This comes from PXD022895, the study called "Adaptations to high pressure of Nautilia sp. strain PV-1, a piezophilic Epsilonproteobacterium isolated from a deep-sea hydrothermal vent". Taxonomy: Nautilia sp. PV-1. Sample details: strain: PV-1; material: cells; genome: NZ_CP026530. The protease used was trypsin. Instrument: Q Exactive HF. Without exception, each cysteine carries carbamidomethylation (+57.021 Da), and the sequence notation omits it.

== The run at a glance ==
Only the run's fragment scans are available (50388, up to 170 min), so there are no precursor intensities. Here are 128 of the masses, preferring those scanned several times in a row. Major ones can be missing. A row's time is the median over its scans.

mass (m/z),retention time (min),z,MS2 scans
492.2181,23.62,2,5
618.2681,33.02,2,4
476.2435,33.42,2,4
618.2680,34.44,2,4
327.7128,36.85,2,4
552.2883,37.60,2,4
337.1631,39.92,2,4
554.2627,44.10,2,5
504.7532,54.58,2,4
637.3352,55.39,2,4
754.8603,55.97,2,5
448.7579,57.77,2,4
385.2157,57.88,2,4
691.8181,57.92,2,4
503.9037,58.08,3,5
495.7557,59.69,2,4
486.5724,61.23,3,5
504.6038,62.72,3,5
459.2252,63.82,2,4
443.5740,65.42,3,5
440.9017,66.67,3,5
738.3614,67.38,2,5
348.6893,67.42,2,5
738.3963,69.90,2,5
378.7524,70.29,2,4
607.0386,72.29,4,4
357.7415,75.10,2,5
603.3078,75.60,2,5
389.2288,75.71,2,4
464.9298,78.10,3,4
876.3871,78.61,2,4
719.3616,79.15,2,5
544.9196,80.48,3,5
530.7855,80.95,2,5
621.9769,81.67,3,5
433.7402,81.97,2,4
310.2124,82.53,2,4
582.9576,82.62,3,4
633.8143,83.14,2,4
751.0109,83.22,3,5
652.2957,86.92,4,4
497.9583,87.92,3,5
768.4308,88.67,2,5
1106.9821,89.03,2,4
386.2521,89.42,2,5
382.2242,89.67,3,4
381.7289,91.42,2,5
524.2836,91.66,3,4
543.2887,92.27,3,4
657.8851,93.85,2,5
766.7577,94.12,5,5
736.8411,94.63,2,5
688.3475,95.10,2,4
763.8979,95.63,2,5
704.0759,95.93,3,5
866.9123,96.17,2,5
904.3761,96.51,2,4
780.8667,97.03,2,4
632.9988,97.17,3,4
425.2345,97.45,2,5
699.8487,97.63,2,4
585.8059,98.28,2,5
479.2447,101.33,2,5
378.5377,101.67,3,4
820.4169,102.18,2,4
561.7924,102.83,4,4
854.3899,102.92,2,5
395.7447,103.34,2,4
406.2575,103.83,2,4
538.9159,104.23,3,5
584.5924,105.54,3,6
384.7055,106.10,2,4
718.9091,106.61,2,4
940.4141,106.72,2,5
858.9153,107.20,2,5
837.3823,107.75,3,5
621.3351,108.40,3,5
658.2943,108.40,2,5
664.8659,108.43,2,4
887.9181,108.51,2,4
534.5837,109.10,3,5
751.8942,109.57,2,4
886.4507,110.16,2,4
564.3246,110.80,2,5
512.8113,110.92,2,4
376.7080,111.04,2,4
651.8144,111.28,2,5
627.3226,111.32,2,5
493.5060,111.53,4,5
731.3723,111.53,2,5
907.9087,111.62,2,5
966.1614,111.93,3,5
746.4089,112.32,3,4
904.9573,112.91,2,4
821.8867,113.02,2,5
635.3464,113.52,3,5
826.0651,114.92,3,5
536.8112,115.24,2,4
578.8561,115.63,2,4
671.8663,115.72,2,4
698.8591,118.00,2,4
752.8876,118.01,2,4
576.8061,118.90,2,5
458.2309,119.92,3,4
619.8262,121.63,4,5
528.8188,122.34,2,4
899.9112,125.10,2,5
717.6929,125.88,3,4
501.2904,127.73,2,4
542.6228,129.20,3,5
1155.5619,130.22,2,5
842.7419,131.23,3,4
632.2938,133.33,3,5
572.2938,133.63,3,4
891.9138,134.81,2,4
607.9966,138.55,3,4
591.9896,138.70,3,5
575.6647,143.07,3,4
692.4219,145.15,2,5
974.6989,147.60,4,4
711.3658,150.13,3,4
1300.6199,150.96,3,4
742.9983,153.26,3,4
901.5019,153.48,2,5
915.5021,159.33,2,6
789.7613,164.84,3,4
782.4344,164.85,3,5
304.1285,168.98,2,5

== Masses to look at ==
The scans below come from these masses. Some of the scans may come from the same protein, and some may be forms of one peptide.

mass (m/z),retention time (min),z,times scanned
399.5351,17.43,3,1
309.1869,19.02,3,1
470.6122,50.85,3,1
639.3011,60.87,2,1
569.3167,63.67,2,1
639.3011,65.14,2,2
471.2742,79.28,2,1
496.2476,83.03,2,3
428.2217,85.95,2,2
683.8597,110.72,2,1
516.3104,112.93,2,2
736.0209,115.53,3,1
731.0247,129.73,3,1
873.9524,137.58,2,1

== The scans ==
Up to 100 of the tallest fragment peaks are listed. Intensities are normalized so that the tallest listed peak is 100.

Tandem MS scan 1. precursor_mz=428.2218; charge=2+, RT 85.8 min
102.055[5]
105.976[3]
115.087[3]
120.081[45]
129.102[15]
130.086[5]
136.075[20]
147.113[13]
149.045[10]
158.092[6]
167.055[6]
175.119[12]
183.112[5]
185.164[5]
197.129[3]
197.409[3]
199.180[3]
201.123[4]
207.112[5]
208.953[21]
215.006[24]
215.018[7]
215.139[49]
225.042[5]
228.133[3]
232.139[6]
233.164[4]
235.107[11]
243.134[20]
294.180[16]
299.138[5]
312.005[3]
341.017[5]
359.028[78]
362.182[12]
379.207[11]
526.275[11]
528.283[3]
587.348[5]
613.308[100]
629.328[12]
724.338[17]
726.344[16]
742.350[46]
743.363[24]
Peak assignments: y1 at 175.119; y2 at 232.139; y3 at 379.207; y4 at 526.275; y5 at 613.308; y6 at 742.350; b2 at 243.134; y1-NH3 at 158.092; y3-NH3 at 362.182; y6-H2O at 724.338; a2 at 215.139; int. SF-CO at 207.112; int. SF at 235.107; E immonium at 102.055; F immonium at 120.081
Leading candidate: IESFFGR
Confidence: almost certain, 99%
Protein: Heat shock protein Hsp20 (NAMH_1700, B9L6U2, Nautilia profundicola)

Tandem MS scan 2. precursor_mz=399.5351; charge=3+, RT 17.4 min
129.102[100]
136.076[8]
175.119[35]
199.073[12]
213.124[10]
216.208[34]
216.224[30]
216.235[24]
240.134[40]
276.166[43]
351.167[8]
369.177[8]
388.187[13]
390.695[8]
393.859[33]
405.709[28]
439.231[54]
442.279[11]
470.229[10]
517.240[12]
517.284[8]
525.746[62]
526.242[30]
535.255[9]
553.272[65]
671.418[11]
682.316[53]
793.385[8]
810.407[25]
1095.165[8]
Peak assignments: y1 at 175.119; y2 at 276.166; y3 at 439.231; y4 at 553.272; y5 at 682.316; y6 at 810.407; y6(2+) at 405.709; y7(2+) at 470.229; y6-NH3 at 793.385; y8-H2O(2+) at 525.746; y8-NH3(2+) at 526.242; b2-H2O at 240.134; b3-H2O at 369.177; precursor-NH3(3+) at 393.859; Y immonium at 136.076
Leading candidate: KEEKENYTR
Confidence: almost certain, 99%
Protein: Heat shock protein Hsp20 (NAMH_1700, B9L6U2, Nautilia profundicola)

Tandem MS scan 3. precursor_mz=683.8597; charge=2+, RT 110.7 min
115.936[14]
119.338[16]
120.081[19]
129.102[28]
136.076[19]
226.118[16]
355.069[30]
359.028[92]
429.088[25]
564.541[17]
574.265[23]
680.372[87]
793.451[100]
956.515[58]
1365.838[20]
Peak assignments: y6 at 680.372; y7 at 793.451; y8 at 956.515; b5 at 574.265; F immonium at 120.081; Y immonium at 136.076
Leading candidate: [Gln->pyro-Glu]-QGNKYIASSFLR
Confidence: highly likely, 90%

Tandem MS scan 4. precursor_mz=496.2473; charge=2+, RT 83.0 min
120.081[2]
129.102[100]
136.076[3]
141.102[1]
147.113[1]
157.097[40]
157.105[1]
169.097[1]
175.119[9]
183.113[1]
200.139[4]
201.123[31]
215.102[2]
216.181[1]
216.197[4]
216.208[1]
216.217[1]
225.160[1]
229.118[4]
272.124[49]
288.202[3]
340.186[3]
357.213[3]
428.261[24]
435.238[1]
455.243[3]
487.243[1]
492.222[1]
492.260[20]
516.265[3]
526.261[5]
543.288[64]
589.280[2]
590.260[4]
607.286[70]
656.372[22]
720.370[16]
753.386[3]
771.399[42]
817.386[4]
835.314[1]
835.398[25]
Peak assignments: -
Leading candidate: unassigned

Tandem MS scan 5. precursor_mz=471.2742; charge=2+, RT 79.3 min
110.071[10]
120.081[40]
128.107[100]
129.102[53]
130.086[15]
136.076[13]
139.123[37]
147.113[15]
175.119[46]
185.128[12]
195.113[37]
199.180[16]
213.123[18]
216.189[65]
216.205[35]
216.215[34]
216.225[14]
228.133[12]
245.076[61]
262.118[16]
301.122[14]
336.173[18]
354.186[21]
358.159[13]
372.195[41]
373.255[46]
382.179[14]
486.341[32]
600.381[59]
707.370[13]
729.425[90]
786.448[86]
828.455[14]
Peak assignments: -
Leading candidate: unassigned

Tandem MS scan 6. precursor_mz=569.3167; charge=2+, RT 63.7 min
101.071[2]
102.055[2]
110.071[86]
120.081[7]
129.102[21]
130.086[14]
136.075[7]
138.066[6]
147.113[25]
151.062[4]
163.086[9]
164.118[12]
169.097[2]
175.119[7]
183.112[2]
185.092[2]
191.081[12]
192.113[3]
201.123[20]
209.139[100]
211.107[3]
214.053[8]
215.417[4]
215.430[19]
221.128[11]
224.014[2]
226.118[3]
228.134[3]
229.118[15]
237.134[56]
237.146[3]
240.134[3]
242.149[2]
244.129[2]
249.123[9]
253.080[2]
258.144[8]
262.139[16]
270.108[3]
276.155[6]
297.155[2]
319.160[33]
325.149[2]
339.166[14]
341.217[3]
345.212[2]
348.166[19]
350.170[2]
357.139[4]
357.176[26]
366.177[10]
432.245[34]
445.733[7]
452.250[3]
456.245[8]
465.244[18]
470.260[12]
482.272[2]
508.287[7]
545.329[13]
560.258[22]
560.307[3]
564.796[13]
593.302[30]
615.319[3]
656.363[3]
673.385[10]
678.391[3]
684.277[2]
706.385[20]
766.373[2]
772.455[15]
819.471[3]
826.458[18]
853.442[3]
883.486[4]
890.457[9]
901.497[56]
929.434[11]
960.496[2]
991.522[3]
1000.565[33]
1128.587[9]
Peak assignments: y1 at 147.113; y2 at 262.139; y3 at 319.160; y4 at 432.245; y5 at 545.329; y6 at 673.385; y7 at 772.455; y8 at 901.497; y9 at 1000.565; b2 at 237.134; b3 at 366.177; b4 at 465.244; b5 at 593.302; b5(2+) at 297.155; b6 at 706.385; b7 at 819.471; b9 at 991.522; y1-H2O at 129.102; y1-NH3 at 130.086; y2-H2O at 244.129; y6-NH3 at 656.363; y8-H2O at 883.486; b3-H2O at 348.166; a2 at 209.139; a6 at 678.391; precursor-H2O(2+) at 560.307; int. VE-CO at 201.123; int. VE-H2O at 211.107; int. VQ at 228.134; int. VE at 229.118; int. QI at 242.149; int. EVQ-H2O at 339.166; int. VQI at 341.217; int. EVQ at 357.176; int. VEVQ at 456.245; int. EVQI at 470.260; Q immonium at 101.071; E immonium at 102.055; H immonium at 110.071
Leading candidate: HVEVQILGDK
Confidence: almost certain, 99%
Protein: Biotin carboxylase (accC, B9L792, Nautilia profundicola)

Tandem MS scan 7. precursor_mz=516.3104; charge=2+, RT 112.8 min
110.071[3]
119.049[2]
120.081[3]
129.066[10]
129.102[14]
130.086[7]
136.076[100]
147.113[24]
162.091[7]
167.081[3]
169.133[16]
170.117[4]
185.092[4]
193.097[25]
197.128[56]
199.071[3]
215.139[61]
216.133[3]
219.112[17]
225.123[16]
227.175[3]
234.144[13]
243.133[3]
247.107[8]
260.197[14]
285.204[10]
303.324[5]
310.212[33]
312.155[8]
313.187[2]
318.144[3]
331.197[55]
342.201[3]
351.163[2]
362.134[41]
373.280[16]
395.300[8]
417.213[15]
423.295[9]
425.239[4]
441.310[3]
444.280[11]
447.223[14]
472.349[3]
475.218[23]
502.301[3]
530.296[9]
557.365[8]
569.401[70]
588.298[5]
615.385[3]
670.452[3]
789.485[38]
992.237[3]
Peak assignments: y1 at 147.113; y2 at 260.197; y3 at 373.280; y4 at 472.349; y5 at 569.401; y5(2+) at 285.204; y7 at 789.485; b2 at 243.133; y1-H2O at 129.102; y1-NH3 at 130.086; b2-H2O at 225.123; a2 at 215.139; int. PV-CO at 169.133; int. PV at 197.128; int. IL at 227.175; int. PVI at 310.212; int. GYP at 318.144; int. GYPV at 417.213; int. PVIL at 423.295; Y immonium at 136.076
Leading candidate: EIGYPVILK
Confidence: almost certain, 99%
Protein: Biotin carboxylase (accC, B9L792, Nautilia profundicola)

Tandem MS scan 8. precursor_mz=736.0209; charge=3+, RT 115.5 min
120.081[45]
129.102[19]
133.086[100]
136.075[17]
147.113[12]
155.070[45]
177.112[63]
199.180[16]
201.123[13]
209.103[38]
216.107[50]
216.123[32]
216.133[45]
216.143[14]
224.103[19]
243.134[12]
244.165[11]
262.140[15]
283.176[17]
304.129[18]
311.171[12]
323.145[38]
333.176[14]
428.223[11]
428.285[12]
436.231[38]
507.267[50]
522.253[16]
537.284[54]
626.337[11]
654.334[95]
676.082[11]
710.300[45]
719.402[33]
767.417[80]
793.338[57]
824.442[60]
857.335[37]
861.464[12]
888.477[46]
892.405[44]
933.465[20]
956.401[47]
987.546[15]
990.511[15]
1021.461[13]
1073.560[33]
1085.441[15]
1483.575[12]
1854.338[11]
Peak assignments: y1 at 147.113; y2 at 262.140; y3 at 333.176; y6 at 710.300; y7 at 857.335; y8 at 956.401; y9 at 1085.441; b2 at 209.103; b3 at 323.145; b4 at 436.231; b5 at 507.267; b6 at 654.334; b7 at 767.417; b8 at 824.442; y1-H2O at 129.102; y7-CH4SO at 793.338; y8-CH4SO at 892.405; y17-H2O(2+) at 933.465; b10-H2O at 990.511; b19-H2O(2+) at 1021.461; a6 at 626.337; int. SL at 201.123; int. LE at 243.134; F immonium at 120.081
Leading candidate: AHNIAFIGPSLEVM[Oxidation]ETM[Oxidation]ADK
Confidence: almost certain, 99%
Protein: Biotin carboxylase (accC, B9L792, Nautilia profundicola)

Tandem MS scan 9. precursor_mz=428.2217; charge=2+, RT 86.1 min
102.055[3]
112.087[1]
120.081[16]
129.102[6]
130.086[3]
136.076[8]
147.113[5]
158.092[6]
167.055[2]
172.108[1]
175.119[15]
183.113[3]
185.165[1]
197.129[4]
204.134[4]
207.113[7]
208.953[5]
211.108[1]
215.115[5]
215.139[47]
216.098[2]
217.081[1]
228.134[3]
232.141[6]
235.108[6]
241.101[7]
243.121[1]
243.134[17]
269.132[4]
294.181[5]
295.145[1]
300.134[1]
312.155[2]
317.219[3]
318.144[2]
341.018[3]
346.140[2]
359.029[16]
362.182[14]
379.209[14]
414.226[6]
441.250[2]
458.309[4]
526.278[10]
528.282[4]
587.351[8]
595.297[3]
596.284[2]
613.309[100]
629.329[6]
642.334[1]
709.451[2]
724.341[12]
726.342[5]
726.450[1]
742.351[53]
Same precursor as scan 1 and at about the same time. Shared peaks include scan 1's b2, y1, y2, y3, y4, y5 and y6.
Peak assignments: y1 at 175.119; y2 at 232.141; y3 at 379.209; y4 at 526.278; y5 at 613.309; y6 at 742.351; b2 at 243.134; y1-NH3 at 158.092; y2-NH3 at 215.115; y3-NH3 at 362.182; y5-H2O at 595.297; y5-NH3 at 596.284; y6-H2O at 724.341; b3-H2O at 312.155; a2 at 215.139; int. SF-CO at 207.113; int. ES at 217.081; int. SF at 235.108; int. FF at 295.145; E immonium at 102.055; R-NH3 immonium at 112.087; F immonium at 120.081
Leading candidate: IESFFGR
Confidence: almost certain, 99%
Protein: Heat shock protein Hsp20 (NAMH_1700, B9L6U2, Nautilia profundicola)

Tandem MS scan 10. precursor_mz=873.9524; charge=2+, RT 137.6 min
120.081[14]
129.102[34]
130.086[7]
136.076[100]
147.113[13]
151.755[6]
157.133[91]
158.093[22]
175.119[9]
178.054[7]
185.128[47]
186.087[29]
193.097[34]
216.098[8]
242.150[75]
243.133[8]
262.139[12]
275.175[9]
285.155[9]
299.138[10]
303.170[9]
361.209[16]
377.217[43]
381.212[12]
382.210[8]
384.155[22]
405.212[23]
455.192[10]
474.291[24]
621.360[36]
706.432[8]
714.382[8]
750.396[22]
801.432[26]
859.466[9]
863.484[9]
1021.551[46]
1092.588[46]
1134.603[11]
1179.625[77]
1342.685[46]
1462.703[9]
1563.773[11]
Peak assignments: y1 at 147.113; y2 at 262.139; y3 at 361.209; y4 at 474.291; y5 at 621.360; y6 at 750.396; y7 at 863.484; y9 at 1021.551; y10 at 1092.588; y11 at 1179.625; y12 at 1342.685; b2 at 185.128; b3 at 242.150; b4 at 405.212; y1-H2O at 129.102; y1-NH3 at 130.086; a2 at 157.133; a4 at 377.217; int. SAG at 216.098; int. IE at 243.133; int. GYY at 384.155; F immonium at 120.081; Y immonium at 136.076
Leading candidate: AIGYYSAGTIEFLVDK
Confidence: almost certain, 99%
Protein: Biotin carboxylase (accC, B9L792, Nautilia profundicola)

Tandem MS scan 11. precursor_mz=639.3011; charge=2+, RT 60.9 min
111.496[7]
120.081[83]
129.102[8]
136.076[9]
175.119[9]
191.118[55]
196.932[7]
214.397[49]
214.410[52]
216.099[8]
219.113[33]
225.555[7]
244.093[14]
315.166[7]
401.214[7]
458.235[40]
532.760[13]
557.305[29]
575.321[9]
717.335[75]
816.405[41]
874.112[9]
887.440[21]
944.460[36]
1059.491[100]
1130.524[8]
Peak assignments: y1 at 175.119; y3 at 401.214; y4 at 458.235; y5 at 557.305; y6 at 717.335; y7 at 816.405; y8 at 887.440; y9 at 944.460; y10 at 1059.491; y11 at 1130.524; b2 at 219.113; a2 at 191.118; int. ADG at 244.093; F immonium at 120.081
Leading candidate: FADGAVCVGPER
Confidence: almost certain, 99%
Protein: Biotin carboxylase (accC, B9L792, Nautilia profundicola)

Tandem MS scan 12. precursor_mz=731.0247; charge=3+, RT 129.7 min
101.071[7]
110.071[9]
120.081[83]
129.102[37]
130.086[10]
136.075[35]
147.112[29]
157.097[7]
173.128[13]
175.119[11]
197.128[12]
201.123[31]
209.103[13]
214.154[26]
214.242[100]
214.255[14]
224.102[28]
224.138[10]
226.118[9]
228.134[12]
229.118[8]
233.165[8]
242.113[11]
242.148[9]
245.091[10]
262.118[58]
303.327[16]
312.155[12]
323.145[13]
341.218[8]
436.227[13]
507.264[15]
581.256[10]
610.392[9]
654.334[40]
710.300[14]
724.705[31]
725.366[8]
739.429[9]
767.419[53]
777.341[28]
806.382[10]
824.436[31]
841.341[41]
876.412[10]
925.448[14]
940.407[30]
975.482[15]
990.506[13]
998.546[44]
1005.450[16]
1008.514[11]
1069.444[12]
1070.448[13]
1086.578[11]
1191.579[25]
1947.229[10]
Peak assignments: y1 at 147.112; y5 at 581.256; y6 at 710.300; y7 at 841.341; y8 at 940.407; y9 at 1069.444; b2 at 209.103; b3 at 323.145; b4 at 436.227; b5 at 507.264; b6 at 654.334; b7 at 767.419; b8 at 824.436; b10 at 1008.514; y1-H2O at 129.102; y1-NH3 at 130.086; y7-CH4SO at 777.341; y8-CH4SO at 876.412; y9-CH4SO at 1005.450; y17-H2O(2+) at 925.448; b10-H2O at 990.506; int. GPS-H2O at 224.102; int. GPS at 242.113; H immonium at 110.071; F immonium at 120.081; y9 13C at 1070.448
Leading candidate: AHNIAFIGPSLEVMETM[Oxidation]ADK as its M+1 isotope
Confidence: almost certain, 99%
Protein: Biotin carboxylase (accC, B9L792, Nautilia profundicola)

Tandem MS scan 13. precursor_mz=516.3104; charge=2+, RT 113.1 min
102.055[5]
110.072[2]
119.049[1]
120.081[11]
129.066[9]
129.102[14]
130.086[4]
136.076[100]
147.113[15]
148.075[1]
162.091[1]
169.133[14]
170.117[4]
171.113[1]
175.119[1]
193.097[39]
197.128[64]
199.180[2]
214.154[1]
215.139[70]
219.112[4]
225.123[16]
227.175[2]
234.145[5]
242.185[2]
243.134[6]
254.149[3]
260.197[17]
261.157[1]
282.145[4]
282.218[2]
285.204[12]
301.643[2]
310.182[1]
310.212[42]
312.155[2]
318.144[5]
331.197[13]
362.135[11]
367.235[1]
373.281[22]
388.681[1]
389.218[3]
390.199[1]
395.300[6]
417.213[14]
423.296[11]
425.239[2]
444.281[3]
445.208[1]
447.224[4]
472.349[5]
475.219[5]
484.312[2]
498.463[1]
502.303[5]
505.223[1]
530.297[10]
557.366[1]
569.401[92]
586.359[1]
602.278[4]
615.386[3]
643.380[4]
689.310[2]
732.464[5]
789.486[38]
Same precursor as scan 7 and at about the same time. Recurring here: scan 7's b2, y1, y2, y3, y4, y5, y5(2+) and y7.
Peak assignments: y1 at 147.113; y2 at 260.197; y3 at 373.281; y4 at 472.349; y5 at 569.401; y5(2+) at 285.204; y6 at 732.464; y7 at 789.486; b2 at 243.134; y1-H2O at 129.102; y1-NH3 at 130.086; y2-H2O at 242.185; b2-H2O at 225.123; b3-H2O at 282.145; b4-H2O at 445.208; a1 at 102.055; a2 at 215.139; int. PV-CO at 169.133; int. IG at 171.113; int. PV at 197.128; int. IL-CO at 199.180; int. IL at 227.175; int. PVI at 310.212; int. GYP at 318.144; int. GYPV at 417.213; int. PVIL at 423.296; Y immonium at 136.076
Leading candidate: EIGYPVILK
Confidence: almost certain, 99%
Protein: Biotin carboxylase (accC, B9L792, Nautilia profundicola)

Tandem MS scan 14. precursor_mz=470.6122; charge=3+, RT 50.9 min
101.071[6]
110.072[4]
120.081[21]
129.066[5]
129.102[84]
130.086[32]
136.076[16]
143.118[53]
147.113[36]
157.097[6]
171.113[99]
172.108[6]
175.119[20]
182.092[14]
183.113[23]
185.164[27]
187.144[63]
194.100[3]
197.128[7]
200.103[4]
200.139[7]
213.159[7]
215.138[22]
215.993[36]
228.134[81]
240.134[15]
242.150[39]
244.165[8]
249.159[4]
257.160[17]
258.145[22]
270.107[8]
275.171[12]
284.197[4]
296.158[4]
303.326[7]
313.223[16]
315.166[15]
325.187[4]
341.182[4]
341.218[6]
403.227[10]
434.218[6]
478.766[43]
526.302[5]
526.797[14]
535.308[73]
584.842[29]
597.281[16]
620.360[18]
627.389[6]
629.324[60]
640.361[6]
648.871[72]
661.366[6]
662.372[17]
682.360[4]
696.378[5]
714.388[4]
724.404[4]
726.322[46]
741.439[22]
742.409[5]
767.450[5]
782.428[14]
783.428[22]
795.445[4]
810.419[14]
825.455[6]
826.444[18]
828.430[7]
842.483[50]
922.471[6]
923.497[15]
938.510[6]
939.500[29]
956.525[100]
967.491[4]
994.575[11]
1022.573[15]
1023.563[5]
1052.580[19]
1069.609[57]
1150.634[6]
Peak assignments: y1 at 147.113; y2 at 275.171; y5 at 627.389; y6 at 741.439; y7 at 842.483; y8 at 956.525; y8(2+) at 478.766; y9 at 1069.609; y9(2+) at 535.308; y10(2+) at 584.842; y11(2+) at 620.360; y12(2+) at 648.871; b2 at 171.113; b3 at 242.150; b4 at 341.218; b8 at 783.428; y1-H2O at 129.102; y1-NH3 at 130.086; y2-H2O at 257.160; y2-NH3 at 258.145; y6-NH3 at 724.404; y7-NH3 at 825.455; y8-H2O at 938.510; y8-NH3 at 939.500; y9-NH3 at 1052.580; y9-H2O(2+) at 526.302; y9-NH3(2+) at 526.797; y12-NH3(2+) at 640.361; a2 at 143.118; a4 at 313.223; int. GA at 129.066; int. VL-CO at 185.164; int. PV at 197.128; int. LN-CO at 200.139; int. VL at 213.159; int. LN at 228.134; int. AVL at 284.197; int. PVQ at 325.187; Q immonium at 101.071
Leading candidate: IGAVLNTNRPVQK
Confidence: almost certain, 99%
Protein: Heat shock protein Hsp20 (NAMH_1700, B9L6U2, Nautilia profundicola)

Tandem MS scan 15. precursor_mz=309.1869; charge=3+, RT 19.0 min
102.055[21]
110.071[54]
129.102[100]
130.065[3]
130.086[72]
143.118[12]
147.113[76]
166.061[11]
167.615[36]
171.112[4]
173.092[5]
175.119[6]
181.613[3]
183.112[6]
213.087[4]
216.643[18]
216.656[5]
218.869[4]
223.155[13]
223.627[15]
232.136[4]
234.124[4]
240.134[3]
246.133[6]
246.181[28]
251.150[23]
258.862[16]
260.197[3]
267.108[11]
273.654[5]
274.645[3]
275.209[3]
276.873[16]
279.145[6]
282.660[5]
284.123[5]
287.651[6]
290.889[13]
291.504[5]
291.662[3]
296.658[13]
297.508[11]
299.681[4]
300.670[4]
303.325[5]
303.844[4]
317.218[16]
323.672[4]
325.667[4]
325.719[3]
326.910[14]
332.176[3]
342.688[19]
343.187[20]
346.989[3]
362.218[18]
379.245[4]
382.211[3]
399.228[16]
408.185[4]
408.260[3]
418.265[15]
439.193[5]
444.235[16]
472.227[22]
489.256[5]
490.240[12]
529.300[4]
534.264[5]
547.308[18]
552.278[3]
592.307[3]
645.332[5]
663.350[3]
Peak assignments: y1 at 147.113; y2 at 246.181; y3 at 317.218; y4 at 418.265; y5 at 547.308; y6(2+) at 342.688; y7(2+) at 399.228; b3 at 379.245; y1-H2O at 129.102; y1-NH3 at 130.086; y5-H2O at 529.300; b3-NH3 at 362.218; b3-NH3(2+) at 181.613; b4-NH3(2+) at 246.133; b5-NH3 at 592.307; b5-NH3(2+) at 296.658; b6-NH3 at 663.350; b6-NH3(2+) at 332.176; int. AV-CO at 143.118; int. AV at 171.112; int. TA at 173.092; int. LH-CO at 223.155; int. LH at 251.150; int. HE at 267.108; int. HETA at 439.193; E immonium at 102.055; H immonium at 110.071
Leading candidate: KLHETAVK
Confidence: almost certain, 99%
Protein: Biotin carboxylase (accC, B9L792, Nautilia profundicola)

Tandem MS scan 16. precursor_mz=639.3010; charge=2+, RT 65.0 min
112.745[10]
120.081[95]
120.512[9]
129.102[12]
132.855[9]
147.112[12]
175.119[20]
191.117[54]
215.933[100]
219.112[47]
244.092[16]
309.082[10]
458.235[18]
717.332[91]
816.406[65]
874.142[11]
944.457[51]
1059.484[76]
The same precursor as scan 11, but 4 min later. Recurring here: that scan's b2, y1, y4, y6, y7, y9 and y10.
Peak assignments: y1 at 175.119; y4 at 458.235; y6 at 717.332; y7 at 816.406; y9 at 944.457; y10 at 1059.484; b2 at 219.112; a2 at 191.117; int. ADG at 244.092; F immonium at 120.081
Leading candidate: FADGAVCVGPER
Confidence: almost certain, 99%
Protein: Biotin carboxylase (accC, B9L792, Nautilia profundicola)

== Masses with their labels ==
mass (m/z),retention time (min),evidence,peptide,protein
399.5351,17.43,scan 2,KEEKENYTR,Heat shock protein Hsp20 (B9L6U2)
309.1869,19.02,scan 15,KLHETAVK,accC
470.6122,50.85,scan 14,IGAVLNTNRPVQK,Heat shock protein Hsp20 (B9L6U2)
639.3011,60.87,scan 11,FADGAVCVGPER,accC
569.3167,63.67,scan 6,HVEVQILGDK,accC
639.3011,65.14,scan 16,FADGAVCVGPER,accC
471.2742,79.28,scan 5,unknown,-
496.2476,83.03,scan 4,unknown,-
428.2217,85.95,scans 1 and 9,IESFFGR,Heat shock protein Hsp20 (B9L6U2)
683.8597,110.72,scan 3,[Gln->pyro-Glu]-QGNKYIASSFLR,-
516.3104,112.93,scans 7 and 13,EIGYPVILK,accC
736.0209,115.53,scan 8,AHNIAFIGPSLEVM[Oxidation]ETM[Oxidation]ADK,accC
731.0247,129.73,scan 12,AHNIAFIGPSLEVMETM[Oxidation]ADK as its M+1 isotope,accC
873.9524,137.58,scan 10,AIGYYSAGTIEFLVDK,accC

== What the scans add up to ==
- Scans 1, 2, 9 and 14: 3 peptides of Heat shock protein Hsp20 (NAMH_1700, B9L6U2, Nautilia profundicola). These scans cover residues 19-31 and 82-97 of its 140 residues.
- Scans 6, 7, 8, 10, 11, 12, 13, 15 and 16: 6 peptides of Biotin carboxylase (accC, B9L792, Nautilia profundicola). These scans cover residues 43-54, 96-115, 149-157, 207-216, 253-260 and 264-279 of its 444 residues.